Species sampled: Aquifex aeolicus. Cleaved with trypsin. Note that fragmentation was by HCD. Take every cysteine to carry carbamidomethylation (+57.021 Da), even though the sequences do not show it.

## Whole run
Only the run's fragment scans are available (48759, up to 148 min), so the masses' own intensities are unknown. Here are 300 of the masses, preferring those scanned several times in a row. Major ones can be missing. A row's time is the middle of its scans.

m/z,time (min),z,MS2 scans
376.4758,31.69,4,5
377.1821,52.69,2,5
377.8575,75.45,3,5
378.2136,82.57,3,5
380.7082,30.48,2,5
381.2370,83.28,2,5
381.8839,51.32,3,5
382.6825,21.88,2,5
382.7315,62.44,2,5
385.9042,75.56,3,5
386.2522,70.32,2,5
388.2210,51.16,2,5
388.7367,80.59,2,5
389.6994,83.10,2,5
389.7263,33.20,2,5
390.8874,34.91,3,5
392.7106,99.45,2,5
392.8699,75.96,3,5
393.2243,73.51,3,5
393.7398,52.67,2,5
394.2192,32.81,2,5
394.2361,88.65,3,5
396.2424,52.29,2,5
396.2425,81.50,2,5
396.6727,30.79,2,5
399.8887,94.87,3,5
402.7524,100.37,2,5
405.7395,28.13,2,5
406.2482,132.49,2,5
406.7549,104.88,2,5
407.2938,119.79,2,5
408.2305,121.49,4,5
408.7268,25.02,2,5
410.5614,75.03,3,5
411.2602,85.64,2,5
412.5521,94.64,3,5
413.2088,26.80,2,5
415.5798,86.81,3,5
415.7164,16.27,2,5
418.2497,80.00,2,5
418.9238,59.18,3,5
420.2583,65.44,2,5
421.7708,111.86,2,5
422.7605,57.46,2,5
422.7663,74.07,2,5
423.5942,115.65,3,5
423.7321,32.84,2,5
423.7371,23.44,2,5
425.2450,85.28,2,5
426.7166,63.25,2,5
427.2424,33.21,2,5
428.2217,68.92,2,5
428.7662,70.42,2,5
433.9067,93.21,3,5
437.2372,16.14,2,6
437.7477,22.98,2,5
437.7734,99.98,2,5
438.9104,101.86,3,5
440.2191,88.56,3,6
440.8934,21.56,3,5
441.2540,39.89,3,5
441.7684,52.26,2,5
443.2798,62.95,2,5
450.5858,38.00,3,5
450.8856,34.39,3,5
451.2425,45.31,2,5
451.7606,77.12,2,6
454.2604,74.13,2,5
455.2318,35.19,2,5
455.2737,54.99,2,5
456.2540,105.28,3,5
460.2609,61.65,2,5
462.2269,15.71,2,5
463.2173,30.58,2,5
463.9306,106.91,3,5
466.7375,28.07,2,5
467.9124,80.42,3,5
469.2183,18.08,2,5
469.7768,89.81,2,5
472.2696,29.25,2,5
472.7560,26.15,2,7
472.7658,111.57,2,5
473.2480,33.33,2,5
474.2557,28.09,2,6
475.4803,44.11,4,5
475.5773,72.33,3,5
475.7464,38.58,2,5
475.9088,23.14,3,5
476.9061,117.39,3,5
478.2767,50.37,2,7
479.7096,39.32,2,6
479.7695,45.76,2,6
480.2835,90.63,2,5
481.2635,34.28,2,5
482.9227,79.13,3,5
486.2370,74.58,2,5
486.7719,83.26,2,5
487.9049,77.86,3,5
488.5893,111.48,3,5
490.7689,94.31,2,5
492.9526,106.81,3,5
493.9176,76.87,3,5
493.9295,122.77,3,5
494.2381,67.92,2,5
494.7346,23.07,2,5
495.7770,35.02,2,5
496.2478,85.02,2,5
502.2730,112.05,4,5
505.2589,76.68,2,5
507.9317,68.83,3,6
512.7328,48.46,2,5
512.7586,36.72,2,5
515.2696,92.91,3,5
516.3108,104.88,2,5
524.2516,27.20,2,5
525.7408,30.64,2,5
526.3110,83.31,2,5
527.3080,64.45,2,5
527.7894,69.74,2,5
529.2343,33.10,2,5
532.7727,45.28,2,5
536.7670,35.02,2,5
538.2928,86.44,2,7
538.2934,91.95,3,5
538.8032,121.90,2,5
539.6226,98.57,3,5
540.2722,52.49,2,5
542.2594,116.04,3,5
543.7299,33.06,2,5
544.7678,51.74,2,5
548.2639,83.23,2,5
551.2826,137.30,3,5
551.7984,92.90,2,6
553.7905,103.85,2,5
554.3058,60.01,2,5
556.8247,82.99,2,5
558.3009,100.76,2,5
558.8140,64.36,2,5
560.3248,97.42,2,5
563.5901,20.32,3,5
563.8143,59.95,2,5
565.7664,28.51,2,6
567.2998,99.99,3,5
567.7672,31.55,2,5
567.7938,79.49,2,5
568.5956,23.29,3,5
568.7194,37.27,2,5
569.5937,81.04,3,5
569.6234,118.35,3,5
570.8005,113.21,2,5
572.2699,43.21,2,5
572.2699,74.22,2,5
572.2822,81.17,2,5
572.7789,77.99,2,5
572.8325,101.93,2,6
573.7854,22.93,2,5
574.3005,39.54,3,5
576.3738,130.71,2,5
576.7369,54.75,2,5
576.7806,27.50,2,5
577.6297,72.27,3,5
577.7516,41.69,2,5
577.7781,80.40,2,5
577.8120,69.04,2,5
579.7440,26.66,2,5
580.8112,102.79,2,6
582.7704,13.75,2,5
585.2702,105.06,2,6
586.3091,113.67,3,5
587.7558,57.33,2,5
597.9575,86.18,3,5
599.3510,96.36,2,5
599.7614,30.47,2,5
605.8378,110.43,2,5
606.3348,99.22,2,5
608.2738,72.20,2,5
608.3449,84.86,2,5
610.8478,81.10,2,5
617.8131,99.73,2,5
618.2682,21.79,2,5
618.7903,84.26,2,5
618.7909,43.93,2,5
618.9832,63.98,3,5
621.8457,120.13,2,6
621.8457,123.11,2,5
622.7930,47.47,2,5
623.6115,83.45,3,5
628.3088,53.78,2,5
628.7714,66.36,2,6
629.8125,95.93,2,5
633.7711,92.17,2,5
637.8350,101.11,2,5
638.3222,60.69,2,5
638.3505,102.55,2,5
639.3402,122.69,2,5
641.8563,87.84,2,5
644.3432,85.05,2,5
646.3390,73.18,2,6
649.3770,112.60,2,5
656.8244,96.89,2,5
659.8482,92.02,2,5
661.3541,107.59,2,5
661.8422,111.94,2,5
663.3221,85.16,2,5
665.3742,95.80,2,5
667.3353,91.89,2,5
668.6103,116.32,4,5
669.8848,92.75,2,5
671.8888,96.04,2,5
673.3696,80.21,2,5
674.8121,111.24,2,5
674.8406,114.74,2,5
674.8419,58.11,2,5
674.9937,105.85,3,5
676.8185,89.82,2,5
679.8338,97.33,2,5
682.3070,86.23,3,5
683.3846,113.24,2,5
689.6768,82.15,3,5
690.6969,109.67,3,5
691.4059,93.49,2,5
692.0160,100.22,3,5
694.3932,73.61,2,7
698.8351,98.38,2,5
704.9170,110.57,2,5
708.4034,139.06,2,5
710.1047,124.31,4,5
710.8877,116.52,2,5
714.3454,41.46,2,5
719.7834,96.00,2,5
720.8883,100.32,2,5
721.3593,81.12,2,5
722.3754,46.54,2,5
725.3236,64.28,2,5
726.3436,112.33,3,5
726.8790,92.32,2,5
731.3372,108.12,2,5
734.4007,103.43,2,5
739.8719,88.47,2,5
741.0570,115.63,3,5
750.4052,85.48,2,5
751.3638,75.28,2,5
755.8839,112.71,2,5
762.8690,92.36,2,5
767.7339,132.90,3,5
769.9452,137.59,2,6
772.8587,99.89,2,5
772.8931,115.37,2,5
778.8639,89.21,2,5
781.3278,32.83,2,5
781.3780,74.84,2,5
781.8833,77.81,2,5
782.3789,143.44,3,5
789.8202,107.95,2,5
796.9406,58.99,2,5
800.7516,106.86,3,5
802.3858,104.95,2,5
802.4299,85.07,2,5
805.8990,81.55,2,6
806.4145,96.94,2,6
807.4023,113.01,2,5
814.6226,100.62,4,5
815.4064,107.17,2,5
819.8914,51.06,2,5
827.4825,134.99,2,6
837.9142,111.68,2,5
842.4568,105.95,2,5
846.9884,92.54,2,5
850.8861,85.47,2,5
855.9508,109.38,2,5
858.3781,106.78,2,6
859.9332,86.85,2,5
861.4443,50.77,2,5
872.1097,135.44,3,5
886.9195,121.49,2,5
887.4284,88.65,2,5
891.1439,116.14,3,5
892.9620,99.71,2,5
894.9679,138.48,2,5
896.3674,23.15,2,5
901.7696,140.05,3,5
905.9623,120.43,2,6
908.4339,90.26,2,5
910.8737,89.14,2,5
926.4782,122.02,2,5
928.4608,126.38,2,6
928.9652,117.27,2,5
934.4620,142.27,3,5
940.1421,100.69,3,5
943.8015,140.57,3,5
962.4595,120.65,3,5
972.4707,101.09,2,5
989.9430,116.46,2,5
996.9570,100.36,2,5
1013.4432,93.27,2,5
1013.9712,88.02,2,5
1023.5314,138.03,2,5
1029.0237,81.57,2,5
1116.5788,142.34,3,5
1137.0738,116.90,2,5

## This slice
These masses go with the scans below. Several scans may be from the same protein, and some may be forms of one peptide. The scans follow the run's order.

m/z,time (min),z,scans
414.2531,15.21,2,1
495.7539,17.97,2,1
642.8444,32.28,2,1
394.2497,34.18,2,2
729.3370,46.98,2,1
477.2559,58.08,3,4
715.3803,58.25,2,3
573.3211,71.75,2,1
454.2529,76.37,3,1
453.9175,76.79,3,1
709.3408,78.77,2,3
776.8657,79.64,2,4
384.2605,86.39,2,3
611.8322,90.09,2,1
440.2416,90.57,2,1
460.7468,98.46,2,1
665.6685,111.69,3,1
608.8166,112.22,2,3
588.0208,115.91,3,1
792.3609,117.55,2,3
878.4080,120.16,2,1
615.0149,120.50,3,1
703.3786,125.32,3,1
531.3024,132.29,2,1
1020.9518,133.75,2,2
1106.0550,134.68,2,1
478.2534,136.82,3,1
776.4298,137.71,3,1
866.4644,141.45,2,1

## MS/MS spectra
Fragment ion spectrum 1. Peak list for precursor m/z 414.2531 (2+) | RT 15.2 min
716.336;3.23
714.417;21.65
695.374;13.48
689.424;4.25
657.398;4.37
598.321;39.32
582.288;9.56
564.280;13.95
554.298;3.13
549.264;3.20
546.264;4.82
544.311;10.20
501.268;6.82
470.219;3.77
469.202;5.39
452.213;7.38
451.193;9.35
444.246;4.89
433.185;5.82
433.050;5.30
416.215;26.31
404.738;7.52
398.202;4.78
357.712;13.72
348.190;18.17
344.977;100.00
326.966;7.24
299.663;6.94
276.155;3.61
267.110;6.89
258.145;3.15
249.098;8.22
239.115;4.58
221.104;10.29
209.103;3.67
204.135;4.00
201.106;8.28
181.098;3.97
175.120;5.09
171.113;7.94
Call: IGIKPGDK, probability 99%
Peak annotations:
m/z 416.215: y4
m/z 544.311: y5
m/z 657.398: y6
m/z 714.417: y7
m/z 357.712: y7++
m/z 171.113: b2
m/z 398.202: y4-H2O
Another precursor seems to contribute: MPPGPAEK (2+), giving y2 276.155, y4 444.246, y5 501.268, y6 598.321, y7 695.374

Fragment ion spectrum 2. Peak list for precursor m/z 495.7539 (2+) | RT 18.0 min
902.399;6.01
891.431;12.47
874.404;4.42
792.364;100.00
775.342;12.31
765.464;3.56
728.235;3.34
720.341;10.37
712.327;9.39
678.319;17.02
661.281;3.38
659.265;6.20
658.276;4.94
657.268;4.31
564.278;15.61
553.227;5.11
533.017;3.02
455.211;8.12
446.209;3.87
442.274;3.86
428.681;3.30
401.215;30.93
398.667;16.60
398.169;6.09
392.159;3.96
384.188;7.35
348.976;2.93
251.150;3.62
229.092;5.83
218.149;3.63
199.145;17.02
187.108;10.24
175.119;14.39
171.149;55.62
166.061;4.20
Call: VVNNYPER, probability 99%
Peak annotations:
m/z 175.119: y1
m/z 401.215: y3
m/z 564.278: y4
m/z 678.319: y5
m/z 792.364: y6
m/z 891.431: y7
m/z 199.145: b2
m/z 384.188: y3-NH3
m/z 775.342: y6-NH3
m/z 874.404: y7-NH3
m/z 171.149: a2
m/z 229.092: internal NN
m/z 392.159: internal NNY

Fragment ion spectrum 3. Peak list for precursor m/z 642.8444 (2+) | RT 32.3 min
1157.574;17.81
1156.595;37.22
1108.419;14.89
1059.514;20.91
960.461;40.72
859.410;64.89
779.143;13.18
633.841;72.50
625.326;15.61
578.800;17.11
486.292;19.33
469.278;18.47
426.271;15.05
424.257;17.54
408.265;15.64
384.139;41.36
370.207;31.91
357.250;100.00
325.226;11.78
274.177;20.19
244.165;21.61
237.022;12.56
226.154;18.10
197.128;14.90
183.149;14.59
Call: KPVTPSEEEIR, probability 99%
Peak annotations:
m/z 859.410: y7
m/z 960.461: y8
m/z 1059.514: y9
m/z 1156.595: y10
m/z 578.800: y10++
m/z 226.154: b2
m/z 325.226: b3
m/z 426.271: b4
m/z 370.207: b7++
m/z 408.265: b4-H2O
m/z 633.841: parent-H2O++
m/z 197.128: internal PV

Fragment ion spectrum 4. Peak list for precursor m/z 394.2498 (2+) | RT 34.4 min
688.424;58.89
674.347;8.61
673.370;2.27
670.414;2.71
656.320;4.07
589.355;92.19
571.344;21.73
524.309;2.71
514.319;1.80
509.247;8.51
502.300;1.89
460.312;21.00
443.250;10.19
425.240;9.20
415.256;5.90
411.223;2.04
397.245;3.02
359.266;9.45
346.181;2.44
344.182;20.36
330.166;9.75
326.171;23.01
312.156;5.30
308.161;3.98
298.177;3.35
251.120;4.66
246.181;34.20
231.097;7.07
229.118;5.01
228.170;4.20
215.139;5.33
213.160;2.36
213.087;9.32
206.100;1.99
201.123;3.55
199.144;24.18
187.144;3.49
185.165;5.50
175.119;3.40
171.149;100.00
Call: VVETIVK, probability 99%
Peak annotations:
m/z 246.181: y2
m/z 359.266: y3
m/z 460.312: y4
m/z 589.355: y5
m/z 688.424: y6
m/z 199.144: b2
m/z 228.170: y2-H2O
m/z 571.344: y5-H2O
m/z 670.414: y6-H2O
m/z 411.223: b4-H2O
m/z 524.309: b5-H2O
m/z 171.149: a2
m/z 185.165: internal IV-CO
m/z 187.144: internal TI-CO
m/z 201.123: internal VE-CO
m/z 213.087: internal ET-H2O
m/z 213.160: internal IV
m/z 215.139: internal TI
m/z 229.118: internal VE
m/z 231.097: internal ET
m/z 312.156: internal VET-H2O
m/z 326.171: internal ETI-H2O
m/z 330.166: internal VET
m/z 344.182: internal ETI
m/z 443.250: internal VETI

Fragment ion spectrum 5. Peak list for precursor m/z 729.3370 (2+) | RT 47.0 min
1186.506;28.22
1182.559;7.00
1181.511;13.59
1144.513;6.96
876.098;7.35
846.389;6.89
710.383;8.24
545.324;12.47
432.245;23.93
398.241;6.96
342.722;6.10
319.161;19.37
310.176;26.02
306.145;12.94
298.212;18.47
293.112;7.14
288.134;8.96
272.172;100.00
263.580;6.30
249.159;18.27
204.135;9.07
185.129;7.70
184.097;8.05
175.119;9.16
Call: LYGEEENVHDPR, probability 75%
Peak annotations:
m/z 175.119: y1
m/z 272.172: y2
m/z 1181.511: y10
m/z 1186.506: b10
m/z 249.159: a2

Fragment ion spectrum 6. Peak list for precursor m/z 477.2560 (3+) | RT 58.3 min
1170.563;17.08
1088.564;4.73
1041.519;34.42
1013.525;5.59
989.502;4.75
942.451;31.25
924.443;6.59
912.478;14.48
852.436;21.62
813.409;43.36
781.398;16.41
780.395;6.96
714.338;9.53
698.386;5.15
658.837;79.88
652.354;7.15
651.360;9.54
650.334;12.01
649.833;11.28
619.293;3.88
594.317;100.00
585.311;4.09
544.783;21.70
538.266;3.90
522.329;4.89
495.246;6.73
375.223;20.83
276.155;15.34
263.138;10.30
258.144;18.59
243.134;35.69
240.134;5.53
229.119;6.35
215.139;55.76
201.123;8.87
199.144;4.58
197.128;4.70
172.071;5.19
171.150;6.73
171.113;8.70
Call: IEVVVRDEDVEK, probability 99%
Peak annotations:
m/z 276.155: y2
m/z 375.223: y3
m/z 619.293: y5
m/z 495.246: y8++
m/z 1088.564: y9
m/z 544.783: y9++
m/z 594.317: y10++
m/z 658.837: y11++
m/z 243.134: b2
m/z 258.144: y2-H2O
m/z 585.311: y10-H2O++
m/z 649.833: y11-H2O++
m/z 522.329: b5-H2O
m/z 215.139: a2
m/z 171.150: internal VV-CO
m/z 199.144: internal VV
m/z 201.123: internal EV-CO
m/z 229.119: internal EV
m/z 650.334: y11-H2O++ iso1

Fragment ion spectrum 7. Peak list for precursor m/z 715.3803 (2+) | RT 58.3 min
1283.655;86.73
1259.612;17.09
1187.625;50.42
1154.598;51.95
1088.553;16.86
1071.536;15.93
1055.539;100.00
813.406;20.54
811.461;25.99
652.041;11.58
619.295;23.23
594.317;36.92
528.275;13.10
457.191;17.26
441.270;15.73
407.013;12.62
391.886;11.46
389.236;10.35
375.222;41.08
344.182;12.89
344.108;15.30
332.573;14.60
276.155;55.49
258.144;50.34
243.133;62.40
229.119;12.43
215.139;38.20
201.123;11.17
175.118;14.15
Same neutral mass as scan 6, in a different charge state and at about the same time. Shared peaks include scan 6's b2, y2, y3, y5, y9 and y10++.
Call: IEVVVRDEDVEK, probability 99%
Peak annotations:
m/z 276.155: y2
m/z 375.222: y3
m/z 619.295: y5
m/z 1088.553: y9
m/z 1187.625: y10
m/z 594.317: y10++
m/z 243.133: b2
m/z 441.270: b4
m/z 811.461: b7
m/z 1055.539: b9
m/z 528.275: b9++
m/z 1154.598: b10
m/z 1283.655: b11
m/z 258.144: y2-H2O
m/z 1071.536: y9-NH3
m/z 215.139: a2
m/z 201.123: internal EV-CO
m/z 229.119: internal EV

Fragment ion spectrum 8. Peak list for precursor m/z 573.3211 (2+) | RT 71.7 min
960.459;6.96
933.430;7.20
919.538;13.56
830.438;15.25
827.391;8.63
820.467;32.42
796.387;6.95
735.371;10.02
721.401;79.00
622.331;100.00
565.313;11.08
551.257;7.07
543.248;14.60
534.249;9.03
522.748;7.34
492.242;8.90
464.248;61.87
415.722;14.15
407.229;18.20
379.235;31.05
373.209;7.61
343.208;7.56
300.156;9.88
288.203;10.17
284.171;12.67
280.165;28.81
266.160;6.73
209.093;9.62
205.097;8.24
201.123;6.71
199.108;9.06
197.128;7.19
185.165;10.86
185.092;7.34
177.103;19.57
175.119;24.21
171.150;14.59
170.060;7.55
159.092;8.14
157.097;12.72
Call: EPVVVGYVQR, probability 99%
Peak annotations:
m/z 175.119: y1
m/z 565.313: y4
m/z 622.331: y5
m/z 721.401: y6
m/z 820.467: y7
m/z 919.538: y8
m/z 209.093: b2-H2O
m/z 407.229: b4-H2O
m/z 199.108: a2
m/z 157.097: internal VG
m/z 197.128: internal PV

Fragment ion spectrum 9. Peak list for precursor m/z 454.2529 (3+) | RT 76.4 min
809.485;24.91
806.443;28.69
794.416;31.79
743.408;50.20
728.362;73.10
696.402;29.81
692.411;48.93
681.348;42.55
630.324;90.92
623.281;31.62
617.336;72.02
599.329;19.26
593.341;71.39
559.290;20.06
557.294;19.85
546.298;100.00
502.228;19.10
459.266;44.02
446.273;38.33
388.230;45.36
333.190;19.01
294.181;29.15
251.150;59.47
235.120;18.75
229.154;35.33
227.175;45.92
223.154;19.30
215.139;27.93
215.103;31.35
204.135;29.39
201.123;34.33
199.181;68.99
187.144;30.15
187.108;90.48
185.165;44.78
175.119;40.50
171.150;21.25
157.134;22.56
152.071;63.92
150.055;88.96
Call: KPFGEALASAVNR at M+1, probability 99%
Peak annotations:
m/z 175.119: y1
m/z 388.230: y3
m/z 459.266: y4
m/z 546.298: y5
m/z 617.336: y6
m/z 559.290: b5
m/z 630.324: b6
m/z 743.408: b7
m/z 599.329: y6-H2O
m/z 502.228: internal PFGEA

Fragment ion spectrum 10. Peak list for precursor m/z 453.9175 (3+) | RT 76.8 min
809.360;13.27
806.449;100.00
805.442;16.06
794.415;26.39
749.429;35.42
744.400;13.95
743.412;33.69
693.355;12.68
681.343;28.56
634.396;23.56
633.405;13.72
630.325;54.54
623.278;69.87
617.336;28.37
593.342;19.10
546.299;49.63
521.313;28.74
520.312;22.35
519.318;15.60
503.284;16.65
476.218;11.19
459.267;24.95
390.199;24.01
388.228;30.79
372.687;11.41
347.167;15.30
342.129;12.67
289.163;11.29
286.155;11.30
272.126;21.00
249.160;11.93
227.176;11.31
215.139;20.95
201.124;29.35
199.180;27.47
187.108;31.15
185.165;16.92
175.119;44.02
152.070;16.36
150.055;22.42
Call: KPFGEALASAVNR, probability 99%
Peak annotations:
m/z 175.119: y1
m/z 289.163: y2
m/z 388.228: y3
m/z 459.267: y4
m/z 546.299: y5
m/z 617.336: y6
m/z 630.325: b6
m/z 743.412: b7

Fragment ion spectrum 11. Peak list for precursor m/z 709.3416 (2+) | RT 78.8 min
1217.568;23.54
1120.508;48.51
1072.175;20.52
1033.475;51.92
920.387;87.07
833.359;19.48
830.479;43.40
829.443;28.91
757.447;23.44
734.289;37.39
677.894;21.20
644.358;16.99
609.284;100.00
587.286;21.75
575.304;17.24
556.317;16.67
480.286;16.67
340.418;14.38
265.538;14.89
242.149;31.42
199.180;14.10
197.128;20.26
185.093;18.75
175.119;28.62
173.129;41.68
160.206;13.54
Call: unknown

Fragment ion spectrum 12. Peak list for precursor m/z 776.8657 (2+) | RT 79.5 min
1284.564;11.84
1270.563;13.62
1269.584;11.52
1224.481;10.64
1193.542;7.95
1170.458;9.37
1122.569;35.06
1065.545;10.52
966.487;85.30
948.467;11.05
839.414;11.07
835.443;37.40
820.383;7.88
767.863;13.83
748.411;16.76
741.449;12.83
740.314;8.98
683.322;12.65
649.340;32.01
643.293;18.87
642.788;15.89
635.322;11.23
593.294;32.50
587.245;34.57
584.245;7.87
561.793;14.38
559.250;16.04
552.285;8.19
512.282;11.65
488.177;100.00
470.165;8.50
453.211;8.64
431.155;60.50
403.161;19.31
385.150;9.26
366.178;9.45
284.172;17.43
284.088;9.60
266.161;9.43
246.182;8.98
Call: unknown

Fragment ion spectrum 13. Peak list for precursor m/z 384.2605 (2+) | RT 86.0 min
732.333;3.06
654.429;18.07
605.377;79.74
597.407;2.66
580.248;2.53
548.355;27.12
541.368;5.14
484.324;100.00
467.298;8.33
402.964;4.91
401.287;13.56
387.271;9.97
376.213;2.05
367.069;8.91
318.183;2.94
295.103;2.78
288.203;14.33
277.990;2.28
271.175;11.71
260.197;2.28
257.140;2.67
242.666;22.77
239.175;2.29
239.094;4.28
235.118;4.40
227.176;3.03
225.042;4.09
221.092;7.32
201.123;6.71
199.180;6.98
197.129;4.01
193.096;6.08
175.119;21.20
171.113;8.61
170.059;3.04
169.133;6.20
Call: LGIPVIR, probability 99%
Peak annotations:
m/z 175.119: y1
m/z 288.203: y2
m/z 387.271: y3
m/z 484.324: y4
m/z 242.666: y4++
m/z 597.407: y5
m/z 654.429: y6
m/z 171.113: b2
m/z 271.175: y2-NH3
m/z 467.298: y4-NH3
m/z 169.133: internal PV-CO
m/z 197.129: internal PV

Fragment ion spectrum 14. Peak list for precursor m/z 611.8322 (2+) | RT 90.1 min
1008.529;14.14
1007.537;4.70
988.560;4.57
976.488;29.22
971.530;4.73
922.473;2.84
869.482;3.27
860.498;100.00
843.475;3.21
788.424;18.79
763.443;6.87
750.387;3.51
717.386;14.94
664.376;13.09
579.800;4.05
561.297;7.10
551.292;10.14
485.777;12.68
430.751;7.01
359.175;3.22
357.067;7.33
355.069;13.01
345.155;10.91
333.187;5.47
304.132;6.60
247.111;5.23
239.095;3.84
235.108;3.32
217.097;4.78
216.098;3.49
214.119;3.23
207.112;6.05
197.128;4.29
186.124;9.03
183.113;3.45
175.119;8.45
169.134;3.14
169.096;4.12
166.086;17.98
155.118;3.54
Call: FSQPVINVYR, probability 99%
Peak annotations:
m/z 175.119: y1
m/z 551.292: y4
m/z 664.376: y5
m/z 763.443: y6
m/z 860.498: y7
m/z 430.751: y7++
m/z 988.560: y8
m/z 235.108: b2
m/z 843.475: y7-NH3
m/z 971.530: y8-NH3
m/z 217.097: b2-H2O
m/z 345.155: b3-H2O
m/z 207.112: a2
m/z 169.134: internal PV-CO
m/z 186.124: internal NV-CO
m/z 197.128: internal PV
m/z 214.119: internal NV
m/z 216.098: internal SQ
Another precursor seems to contribute: VM[Oxidation]GMAGVLDSAR (2+), giving b2 247.111, b3 304.132, y3 333.187, y5 561.297, y7 717.386, y8 788.424, y10 976.488

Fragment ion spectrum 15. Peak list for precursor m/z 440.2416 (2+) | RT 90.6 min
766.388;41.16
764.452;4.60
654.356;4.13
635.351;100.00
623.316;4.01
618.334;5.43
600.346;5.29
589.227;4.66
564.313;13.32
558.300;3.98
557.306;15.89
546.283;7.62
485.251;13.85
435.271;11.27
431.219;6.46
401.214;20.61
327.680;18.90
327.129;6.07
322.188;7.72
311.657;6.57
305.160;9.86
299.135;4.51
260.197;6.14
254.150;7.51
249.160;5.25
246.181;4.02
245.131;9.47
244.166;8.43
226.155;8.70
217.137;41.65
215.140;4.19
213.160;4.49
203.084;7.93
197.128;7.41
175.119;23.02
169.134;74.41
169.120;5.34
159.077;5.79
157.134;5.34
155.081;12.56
Call: LMAEIFR, probability 99%
Peak annotations:
m/z 175.119: y1
m/z 322.188: y2
m/z 435.271: y3
m/z 564.313: y4
m/z 635.351: y5
m/z 766.388: y6
m/z 245.131: b2
m/z 558.300: b5
m/z 305.160: y2-NH3
m/z 217.137: a2
m/z 203.084: internal MA

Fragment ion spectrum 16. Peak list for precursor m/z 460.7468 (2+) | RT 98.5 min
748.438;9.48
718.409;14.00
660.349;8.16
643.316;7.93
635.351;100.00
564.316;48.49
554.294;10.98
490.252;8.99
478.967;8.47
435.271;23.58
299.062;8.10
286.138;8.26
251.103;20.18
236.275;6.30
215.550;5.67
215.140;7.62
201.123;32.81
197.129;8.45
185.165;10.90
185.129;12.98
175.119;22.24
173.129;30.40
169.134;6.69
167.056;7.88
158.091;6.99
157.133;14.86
Call: GDIAEFLR, probability 99%
Peak annotations:
m/z 175.119: y1
m/z 435.271: y3
m/z 564.316: y4
m/z 635.351: y5
m/z 748.438: y6
m/z 286.138: b3
m/z 158.091: y1-NH3
m/z 157.133: internal IA-CO
m/z 185.129: internal IA

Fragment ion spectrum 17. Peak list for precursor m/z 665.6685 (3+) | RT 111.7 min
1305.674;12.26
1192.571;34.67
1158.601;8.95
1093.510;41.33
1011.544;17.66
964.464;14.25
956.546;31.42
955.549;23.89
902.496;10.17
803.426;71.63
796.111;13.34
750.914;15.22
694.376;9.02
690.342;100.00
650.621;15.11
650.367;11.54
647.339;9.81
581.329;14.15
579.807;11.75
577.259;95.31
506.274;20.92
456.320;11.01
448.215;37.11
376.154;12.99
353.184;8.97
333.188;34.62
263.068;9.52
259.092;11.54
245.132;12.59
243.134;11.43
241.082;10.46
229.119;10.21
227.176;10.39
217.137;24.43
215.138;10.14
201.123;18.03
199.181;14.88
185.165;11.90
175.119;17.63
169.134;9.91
Call: LKEEFTSEEVLLEDTGR, probability 99%
Peak annotations:
m/z 175.119: y1
m/z 333.188: y3
m/z 448.215: y4
m/z 577.259: y5
m/z 690.342: y6
m/z 803.426: y7
m/z 902.496: y8
m/z 647.339: b5
m/z 964.464: b8
m/z 1093.510: b9
m/z 1192.571: b10
m/z 199.181: internal LL-CO
m/z 201.123: internal EV-CO
m/z 215.138: internal LE-CO
m/z 227.176: internal LL
m/z 229.119: internal EV
m/z 241.082: internal EE-H2O
m/z 243.134: internal LE
m/z 259.092: internal EE

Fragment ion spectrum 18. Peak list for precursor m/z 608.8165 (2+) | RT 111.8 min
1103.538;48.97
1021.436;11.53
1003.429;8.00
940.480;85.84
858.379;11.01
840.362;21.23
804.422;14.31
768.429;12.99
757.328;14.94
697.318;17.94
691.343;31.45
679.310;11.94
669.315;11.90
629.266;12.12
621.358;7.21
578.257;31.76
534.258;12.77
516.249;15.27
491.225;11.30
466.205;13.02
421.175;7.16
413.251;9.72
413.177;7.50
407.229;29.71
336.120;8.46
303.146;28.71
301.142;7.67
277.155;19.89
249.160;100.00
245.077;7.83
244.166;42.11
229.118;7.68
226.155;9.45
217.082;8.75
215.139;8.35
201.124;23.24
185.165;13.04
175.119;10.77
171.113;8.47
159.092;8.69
Call: IYGDFTLYPK, probability 99%
Peak annotations:
m/z 244.166: y2
m/z 407.229: y3
m/z 621.358: y5
m/z 768.429: y6
m/z 940.480: y8
m/z 1103.538: y9
m/z 277.155: b2
m/z 697.318: b6
m/z 226.155: y2-H2O
m/z 578.257: b5-H2O
m/z 679.310: b6-H2O
m/z 249.160: a2
m/z 215.139: internal TL
m/z 336.120: internal YGD

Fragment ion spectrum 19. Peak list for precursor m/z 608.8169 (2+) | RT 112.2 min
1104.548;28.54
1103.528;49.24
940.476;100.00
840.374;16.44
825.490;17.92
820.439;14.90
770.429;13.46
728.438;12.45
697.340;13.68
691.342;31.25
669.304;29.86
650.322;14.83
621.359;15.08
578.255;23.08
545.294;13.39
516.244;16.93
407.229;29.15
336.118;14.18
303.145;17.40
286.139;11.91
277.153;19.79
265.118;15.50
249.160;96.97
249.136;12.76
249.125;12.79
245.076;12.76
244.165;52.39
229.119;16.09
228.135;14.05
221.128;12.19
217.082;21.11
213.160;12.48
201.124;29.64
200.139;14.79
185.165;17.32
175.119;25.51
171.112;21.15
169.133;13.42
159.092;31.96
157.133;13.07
Same precursor as scan 18 and at about the same time. Recurring here: scan 18's b2, y2, y3, y5, y8 and y9.
Call: IYGDFTLYPK, probability 99%
Peak annotations:
m/z 244.165: y2
m/z 407.229: y3
m/z 621.359: y5
m/z 940.476: y8
m/z 1103.528: y9
m/z 277.153: b2
m/z 578.255: b5-H2O
m/z 249.160: a2
m/z 221.128: internal FT-CO
m/z 249.125: internal FT
m/z 336.118: internal YGD

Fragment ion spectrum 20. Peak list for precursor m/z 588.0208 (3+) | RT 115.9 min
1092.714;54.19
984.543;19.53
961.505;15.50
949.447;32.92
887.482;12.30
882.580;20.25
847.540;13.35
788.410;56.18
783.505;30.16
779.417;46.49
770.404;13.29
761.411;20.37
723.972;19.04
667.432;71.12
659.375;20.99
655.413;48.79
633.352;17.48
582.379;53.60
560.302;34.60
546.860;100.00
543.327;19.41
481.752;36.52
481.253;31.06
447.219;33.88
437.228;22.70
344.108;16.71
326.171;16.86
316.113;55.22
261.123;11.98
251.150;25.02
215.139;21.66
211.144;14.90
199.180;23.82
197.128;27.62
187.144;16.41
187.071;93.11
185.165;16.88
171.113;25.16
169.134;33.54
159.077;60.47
Call: GEELGIAPLVKPVVGGVK, probability 90%
Peak annotations:
m/z 655.413: y7
m/z 783.505: y8
m/z 882.580: y9
m/z 1092.714: y11
m/z 546.860: y11++
m/z 582.379: y12++
m/z 667.432: y14++
m/z 723.972: y15++
m/z 187.071: b2
m/z 316.113: b3
m/z 159.077: a2
m/z 169.134: internal PV-CO
m/z 171.113: internal LG
m/z 197.128: internal PV
m/z 211.144: internal PL
Another precursor seems to contribute: IHWLTQPVEVIGNEK (3+), giving b2 251.150, b3 437.228, y4 447.219, y5 560.302, y6 659.375, b6 779.417, y7 788.410, y8 887.482

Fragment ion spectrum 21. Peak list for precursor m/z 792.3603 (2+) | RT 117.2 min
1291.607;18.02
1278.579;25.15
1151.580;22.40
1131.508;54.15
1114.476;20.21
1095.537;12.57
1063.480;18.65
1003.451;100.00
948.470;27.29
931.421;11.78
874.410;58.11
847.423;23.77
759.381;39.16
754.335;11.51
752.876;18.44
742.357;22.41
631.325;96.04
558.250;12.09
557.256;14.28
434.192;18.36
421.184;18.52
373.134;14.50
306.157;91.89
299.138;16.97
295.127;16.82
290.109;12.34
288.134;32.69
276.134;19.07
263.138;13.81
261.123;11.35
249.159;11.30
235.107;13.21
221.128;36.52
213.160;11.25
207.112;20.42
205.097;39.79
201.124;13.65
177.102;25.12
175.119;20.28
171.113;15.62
Call: GFTFQEDQPLDMR, probability 99%
Peak annotations:
m/z 175.119: y1
m/z 306.157: y2
m/z 421.184: y3
m/z 631.325: y5
m/z 759.381: y6
m/z 874.410: y7
m/z 1003.451: y8
m/z 1131.508: y9
m/z 205.097: b2
m/z 1278.579: b11
m/z 742.357: y6-NH3
m/z 1114.476: y9-NH3
m/z 557.256: y9-H2O++
m/z 288.134: b3-H2O
m/z 177.102: a2
m/z 276.134: internal FQ
m/z 373.134: internal QED

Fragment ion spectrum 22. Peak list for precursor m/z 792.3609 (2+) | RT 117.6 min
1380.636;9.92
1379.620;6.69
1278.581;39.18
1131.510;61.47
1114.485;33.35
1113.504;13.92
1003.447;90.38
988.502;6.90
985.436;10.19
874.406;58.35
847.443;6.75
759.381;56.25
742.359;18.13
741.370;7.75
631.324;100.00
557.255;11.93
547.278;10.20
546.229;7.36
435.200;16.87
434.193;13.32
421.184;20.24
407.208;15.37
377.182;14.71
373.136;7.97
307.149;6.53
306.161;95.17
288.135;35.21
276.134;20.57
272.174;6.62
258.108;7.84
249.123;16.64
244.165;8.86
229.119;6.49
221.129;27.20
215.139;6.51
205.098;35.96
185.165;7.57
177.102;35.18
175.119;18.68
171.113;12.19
The same precursor as scan 21 and at about the same time. Recurring here: scan 21's y1, y2, y3, y5, y6, y7, y8 and y9.
Call: GFTFQEDQPLDMR, probability 99%
Peak annotations:
m/z 175.119: y1
m/z 306.161: y2
m/z 421.184: y3
m/z 631.324: y5
m/z 759.381: y6
m/z 874.406: y7
m/z 1003.447: y8
m/z 1131.510: y9
m/z 1379.620: y11
m/z 205.098: b2
m/z 1278.581: b11
m/z 741.370: y6-H2O
m/z 742.359: y6-NH3
m/z 985.436: y8-H2O
m/z 1113.504: y9-H2O
m/z 1114.485: y9-NH3
m/z 557.255: y9-H2O++
m/z 288.135: b3-H2O
m/z 435.200: b4-H2O
m/z 177.102: a2
m/z 221.129: internal FT-CO
m/z 229.119: internal LD
m/z 249.123: internal FT
m/z 258.108: internal QE
m/z 276.134: internal FQ
m/z 373.136: internal QED
m/z 377.182: internal TFQ
m/z 1380.636: y11 iso1

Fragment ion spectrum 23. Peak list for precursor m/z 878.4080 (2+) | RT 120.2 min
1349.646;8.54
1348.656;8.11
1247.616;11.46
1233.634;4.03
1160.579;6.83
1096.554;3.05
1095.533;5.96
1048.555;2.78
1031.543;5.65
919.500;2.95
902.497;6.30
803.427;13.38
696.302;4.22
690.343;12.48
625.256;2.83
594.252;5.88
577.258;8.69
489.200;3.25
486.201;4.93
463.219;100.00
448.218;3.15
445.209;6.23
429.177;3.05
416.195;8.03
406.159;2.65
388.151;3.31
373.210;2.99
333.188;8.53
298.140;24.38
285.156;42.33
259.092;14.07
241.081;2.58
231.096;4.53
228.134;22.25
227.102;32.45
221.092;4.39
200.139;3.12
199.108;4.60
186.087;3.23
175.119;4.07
Call: EEFTSEEVLLEDTGR at M+2, probability 90%
Peak annotations:
m/z 175.119: y1
m/z 333.188: y3
m/z 448.218: y4
m/z 577.258: y5
m/z 690.343: y6
m/z 803.427: y7
m/z 902.497: y8
m/z 1031.543: y9
m/z 1160.579: y10
m/z 1247.616: y11
m/z 1348.656: y12
m/z 259.092: b2
m/z 406.159: b3
m/z 594.252: b5
m/z 241.081: b2-H2O
m/z 388.151: b3-H2O
m/z 489.200: b4-H2O
m/z 231.096: a2

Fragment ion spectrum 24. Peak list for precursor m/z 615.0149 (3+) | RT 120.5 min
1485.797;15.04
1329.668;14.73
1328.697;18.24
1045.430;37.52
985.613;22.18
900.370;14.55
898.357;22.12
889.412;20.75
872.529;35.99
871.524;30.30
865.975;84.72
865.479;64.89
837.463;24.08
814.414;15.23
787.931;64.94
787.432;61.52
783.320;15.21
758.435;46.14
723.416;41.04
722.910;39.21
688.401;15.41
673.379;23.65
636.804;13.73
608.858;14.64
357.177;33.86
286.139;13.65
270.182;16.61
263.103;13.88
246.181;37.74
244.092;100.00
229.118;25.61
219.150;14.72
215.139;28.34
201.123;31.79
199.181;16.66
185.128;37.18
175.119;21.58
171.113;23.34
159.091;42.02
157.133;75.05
Call: LGVEVEYRPINDLVVK, probability 90%
Peak annotations:
m/z 246.181: y2
m/z 608.858: y10++
m/z 673.379: y11++
m/z 722.910: y12++
m/z 787.432: y13++
m/z 865.479: y15++
m/z 171.113: b2
m/z 270.182: b3
m/z 286.139: internal GVE
m/z 723.416: y12++ iso1
m/z 787.931: y13++ iso1
m/z 865.975: y15++ iso1

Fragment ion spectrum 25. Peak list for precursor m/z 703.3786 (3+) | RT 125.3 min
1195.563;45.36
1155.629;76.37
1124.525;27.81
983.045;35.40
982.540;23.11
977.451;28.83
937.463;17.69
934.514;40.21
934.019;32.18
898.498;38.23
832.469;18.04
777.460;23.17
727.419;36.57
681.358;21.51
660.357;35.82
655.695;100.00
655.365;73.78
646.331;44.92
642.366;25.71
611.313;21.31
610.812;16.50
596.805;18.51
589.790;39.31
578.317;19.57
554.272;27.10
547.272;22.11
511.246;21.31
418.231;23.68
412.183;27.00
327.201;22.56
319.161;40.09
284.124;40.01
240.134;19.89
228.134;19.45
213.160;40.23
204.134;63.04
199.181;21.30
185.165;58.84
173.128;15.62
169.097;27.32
Call: GSPADQVGIKPGDLILEVN[Deamidated]GK, probability 99%
Peak annotations:
m/z 204.134: y2
m/z 319.161: y3
m/z 418.231: y4
m/z 547.272: y5
m/z 660.357: y6
m/z 1155.629: y11
m/z 578.317: y11++
m/z 642.366: y12++
m/z 727.419: y14++
m/z 898.498: y17++
m/z 934.019: y18++
m/z 982.540: y19++
m/z 655.365: y19+++
m/z 832.469: y16-NH3++
m/z 284.124: internal PAD
m/z 412.183: internal PADQ
m/z 655.695: y19+++ iso1
m/z 934.514: y18++ iso1
m/z 983.045: y19++ iso1

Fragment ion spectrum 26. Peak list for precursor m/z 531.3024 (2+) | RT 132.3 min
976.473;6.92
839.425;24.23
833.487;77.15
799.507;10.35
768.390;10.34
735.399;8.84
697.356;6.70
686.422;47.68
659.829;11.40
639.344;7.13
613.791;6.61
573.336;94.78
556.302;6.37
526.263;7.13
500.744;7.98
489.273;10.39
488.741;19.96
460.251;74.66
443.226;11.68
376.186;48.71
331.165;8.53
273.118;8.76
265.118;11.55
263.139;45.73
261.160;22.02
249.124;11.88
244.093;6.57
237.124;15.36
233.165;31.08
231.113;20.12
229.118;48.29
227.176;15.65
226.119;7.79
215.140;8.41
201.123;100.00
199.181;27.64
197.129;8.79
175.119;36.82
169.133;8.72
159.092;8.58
Call: DIFLIGIDR, probability 99%
Peak annotations:
m/z 175.119: y1
m/z 460.251: y4
m/z 573.336: y5
m/z 686.422: y6
m/z 833.487: y7
m/z 229.118: b2
m/z 376.186: b3
m/z 489.273: b4
m/z 273.118: y2-NH3
m/z 443.226: y4-NH3
m/z 201.123: a2
m/z 199.181: internal LI-CO
m/z 227.176: internal LI
m/z 233.165: internal IF-CO
m/z 261.160: internal IF

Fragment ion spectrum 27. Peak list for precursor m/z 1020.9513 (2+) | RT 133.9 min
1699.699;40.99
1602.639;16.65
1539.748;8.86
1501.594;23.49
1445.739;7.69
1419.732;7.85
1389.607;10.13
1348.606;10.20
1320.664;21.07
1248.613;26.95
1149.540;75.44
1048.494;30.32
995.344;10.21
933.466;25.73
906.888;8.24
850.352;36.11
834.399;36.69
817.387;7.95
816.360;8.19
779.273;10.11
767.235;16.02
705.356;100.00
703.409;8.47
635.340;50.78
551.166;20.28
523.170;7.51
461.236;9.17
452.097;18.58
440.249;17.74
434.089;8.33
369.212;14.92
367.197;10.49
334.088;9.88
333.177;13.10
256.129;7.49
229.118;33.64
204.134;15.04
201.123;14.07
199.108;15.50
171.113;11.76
Call: unidentified

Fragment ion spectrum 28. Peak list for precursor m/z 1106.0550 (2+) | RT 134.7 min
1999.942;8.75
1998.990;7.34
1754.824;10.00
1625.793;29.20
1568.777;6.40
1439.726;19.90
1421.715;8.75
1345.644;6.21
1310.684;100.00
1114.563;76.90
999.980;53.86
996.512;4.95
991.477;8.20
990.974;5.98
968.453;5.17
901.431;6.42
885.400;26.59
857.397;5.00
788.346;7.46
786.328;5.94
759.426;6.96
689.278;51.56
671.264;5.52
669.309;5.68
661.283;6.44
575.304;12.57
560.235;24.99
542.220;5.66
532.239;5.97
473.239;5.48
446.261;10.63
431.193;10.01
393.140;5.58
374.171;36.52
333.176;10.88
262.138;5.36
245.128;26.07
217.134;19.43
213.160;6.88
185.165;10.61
Call: VIPFEGEEPVPEEAIELADK, probability 99%
Peak annotations:
m/z 262.138: y2
m/z 333.176: y3
m/z 446.261: y4
m/z 575.304: y5
m/z 759.426: y7
m/z 1114.563: y10
m/z 1310.684: y12
m/z 1439.726: y13
m/z 1568.777: y14
m/z 1625.793: y15
m/z 1754.824: y16
m/z 999.980: y18++
m/z 213.160: b2
m/z 901.431: b8
m/z 1421.715: y13-H2O
m/z 990.974: y18-H2O++
m/z 991.477: y18-NH3++
m/z 185.165: a2
m/z 217.134: internal PF-CO
m/z 245.128: internal PF
m/z 374.171: internal PFE
m/z 431.193: internal PFEG
m/z 560.235: internal PFEGE
m/z 669.309: internal PEEAIE
m/z 689.278: internal PFEGEE

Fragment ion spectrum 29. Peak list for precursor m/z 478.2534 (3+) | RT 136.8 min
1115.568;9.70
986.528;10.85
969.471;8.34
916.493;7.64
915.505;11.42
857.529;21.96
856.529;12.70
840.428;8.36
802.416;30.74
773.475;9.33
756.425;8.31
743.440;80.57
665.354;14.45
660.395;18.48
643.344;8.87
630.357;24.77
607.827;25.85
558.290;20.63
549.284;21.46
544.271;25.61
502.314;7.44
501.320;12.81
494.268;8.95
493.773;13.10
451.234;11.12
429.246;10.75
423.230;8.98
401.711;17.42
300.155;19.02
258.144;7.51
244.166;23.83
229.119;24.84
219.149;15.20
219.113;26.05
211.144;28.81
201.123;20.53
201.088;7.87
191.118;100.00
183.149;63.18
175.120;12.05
Call: not identified

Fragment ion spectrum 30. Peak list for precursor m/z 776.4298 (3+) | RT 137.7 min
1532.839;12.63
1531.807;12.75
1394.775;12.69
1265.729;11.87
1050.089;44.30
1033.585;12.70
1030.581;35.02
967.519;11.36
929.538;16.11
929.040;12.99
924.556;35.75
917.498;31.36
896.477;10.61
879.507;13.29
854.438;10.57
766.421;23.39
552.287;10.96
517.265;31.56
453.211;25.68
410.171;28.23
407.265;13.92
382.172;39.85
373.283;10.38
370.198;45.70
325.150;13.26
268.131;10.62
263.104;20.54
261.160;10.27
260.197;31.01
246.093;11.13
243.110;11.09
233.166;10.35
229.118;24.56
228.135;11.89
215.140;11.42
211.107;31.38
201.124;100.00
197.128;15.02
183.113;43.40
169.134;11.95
Call: EVGGGAVLLHENQVFYQLILK, probability 90%
Peak annotations:
m/z 260.197: y2
m/z 373.283: y3
m/z 924.556: y7
m/z 1265.729: y10
m/z 1394.775: y11
m/z 766.421: y12++
m/z 879.507: y14++
m/z 929.040: y15++
m/z 1050.089: y19++
m/z 229.118: b2
m/z 211.107: b2-H2O
m/z 268.131: b3-H2O
m/z 325.150: b4-H2O
m/z 382.172: b5-H2O
m/z 453.211: b6-H2O
m/z 552.287: b7-H2O
m/z 201.124: a2
m/z 228.135: internal QV
m/z 243.110: internal NQ
m/z 929.538: y15++ iso1

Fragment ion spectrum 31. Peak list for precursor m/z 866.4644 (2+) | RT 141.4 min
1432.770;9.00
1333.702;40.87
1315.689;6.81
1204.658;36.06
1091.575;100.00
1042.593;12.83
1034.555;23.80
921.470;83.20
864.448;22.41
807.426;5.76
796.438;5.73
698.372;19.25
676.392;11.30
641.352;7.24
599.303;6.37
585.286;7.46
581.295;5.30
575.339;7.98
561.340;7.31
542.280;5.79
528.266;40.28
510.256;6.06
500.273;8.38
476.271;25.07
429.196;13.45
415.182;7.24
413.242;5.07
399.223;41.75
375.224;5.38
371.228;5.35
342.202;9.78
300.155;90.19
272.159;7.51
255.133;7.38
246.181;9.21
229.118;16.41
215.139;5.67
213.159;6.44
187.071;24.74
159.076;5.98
Call: DALVEIGIGGMTVTEVK, probability 99%
Peak annotations:
m/z 246.181: y2
m/z 375.224: y3
m/z 476.271: y4
m/z 575.339: y5
m/z 676.392: y6
m/z 807.426: y7
m/z 864.448: y8
m/z 921.470: y9
m/z 1034.555: y10
m/z 1091.575: y11
m/z 1204.658: y12
m/z 1333.702: y13
m/z 1432.770: y14
m/z 187.071: b2
m/z 300.155: b3
m/z 399.223: b4
m/z 528.266: b5
m/z 641.352: b6
m/z 698.372: b7
m/z 1315.689: y13-H2O
m/z 510.256: b5-H2O
m/z 159.076: a2
m/z 272.159: a3
m/z 371.228: a4
m/z 500.273: a5
m/z 213.159: internal LV
m/z 229.118: internal VE
m/z 342.202: internal LVE
m/z 413.242: internal ALVE

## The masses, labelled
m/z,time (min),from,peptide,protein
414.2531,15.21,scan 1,IGIKPGDK,aq_1964
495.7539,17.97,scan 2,VVNNYPER,rsmH
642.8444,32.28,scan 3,KPVTPSEEEIR,rsmH
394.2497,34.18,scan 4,VVETIVK,glnB
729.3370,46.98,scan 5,LYGEEENVHDPR (uncertain),"aq_1964, if the peptide is right"
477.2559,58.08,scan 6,IEVVVRDEDVEK,glnB
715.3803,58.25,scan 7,IEVVVRDEDVEK,glnB
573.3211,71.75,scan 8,EPVVVGYVQR,aq_1964
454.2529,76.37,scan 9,KPFGEALASAVNR at M+1,aq_1964
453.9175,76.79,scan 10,KPFGEALASAVNR,aq_1964
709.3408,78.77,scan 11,not assigned,-
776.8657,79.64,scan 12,not assigned,-
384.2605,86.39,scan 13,LGIPVIR,lipoate--protein ligase (O67765)
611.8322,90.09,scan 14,FSQPVINVYR,lipoate--protein ligase (O67765)
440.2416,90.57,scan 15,LMAEIFR,lipoate--protein ligase (O67765)
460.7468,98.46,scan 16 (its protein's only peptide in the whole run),GDIAEFLR,DUF202 domain-containing protein (O67058) (rests on one peptide)
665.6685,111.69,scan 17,LKEEFTSEEVLLEDTGR,lipoate--protein ligase (O67765)
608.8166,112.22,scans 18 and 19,IYGDFTLYPK,lipoate--protein ligase (O67765)
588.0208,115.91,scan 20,GEELGIAPLVKPVVGGVK,aq_1964
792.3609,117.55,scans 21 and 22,GFTFQEDQPLDMR,rsmH
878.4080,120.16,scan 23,EEFTSEEVLLEDTGR at M+2,lipoate--protein ligase (O67765)
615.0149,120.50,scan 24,LGVEVEYRPINDLVVK,lipoate--protein ligase (O67765)
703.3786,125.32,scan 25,GSPADQVGIKPGDLILEVN[Deamidated]GK,aq_1964
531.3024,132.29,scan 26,DIFLIGIDR,rsmH
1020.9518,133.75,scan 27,not assigned,-
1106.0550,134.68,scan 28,VIPFEGEEPVPEEAIELADK,lipoate--protein ligase (O67765)
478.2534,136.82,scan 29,not assigned,-
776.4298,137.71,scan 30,EVGGGAVLLHENQVFYQLILK,lipoate--protein ligase (O67765)
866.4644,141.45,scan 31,DALVEIGIGGMTVTEVK,glnB

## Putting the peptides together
- Scans 1, 8, 9, 10, 20 and 25: 5 peptides of Putative zinc metalloprotease aq_1964 (aq_1964, O67776). These scans cover residues 122-131, 138-145, 198-215, 217-237 and 298-310 of its 429 residues. Scan 5 may belong here too.
- Scans 2, 3, 21, 22 and 26: 4 peptides of Ribosomal RNA small subunit methyltransferase H (rsmH, O67721). These scans cover residues 45-53, 113-125, 137-144 and 268-278 of its 294 residues.
- Scans 4, 6, 7 and 31: 3 peptides of Nitrogen regulatory protein P-II (glnB, O66513). These scans cover residues 18-34 and 61-79 of its 112 residues.
- Scans 13, 14, 15, 17, 18, 19, 23, 24, 28 and 30: 9 peptides of lipoate--protein ligase (aq_1952, O67765). These scans cover residues 59-65, 67-87, 102-111, 113-128, 160-166, 211-247 and 288-297 of its 345 residues.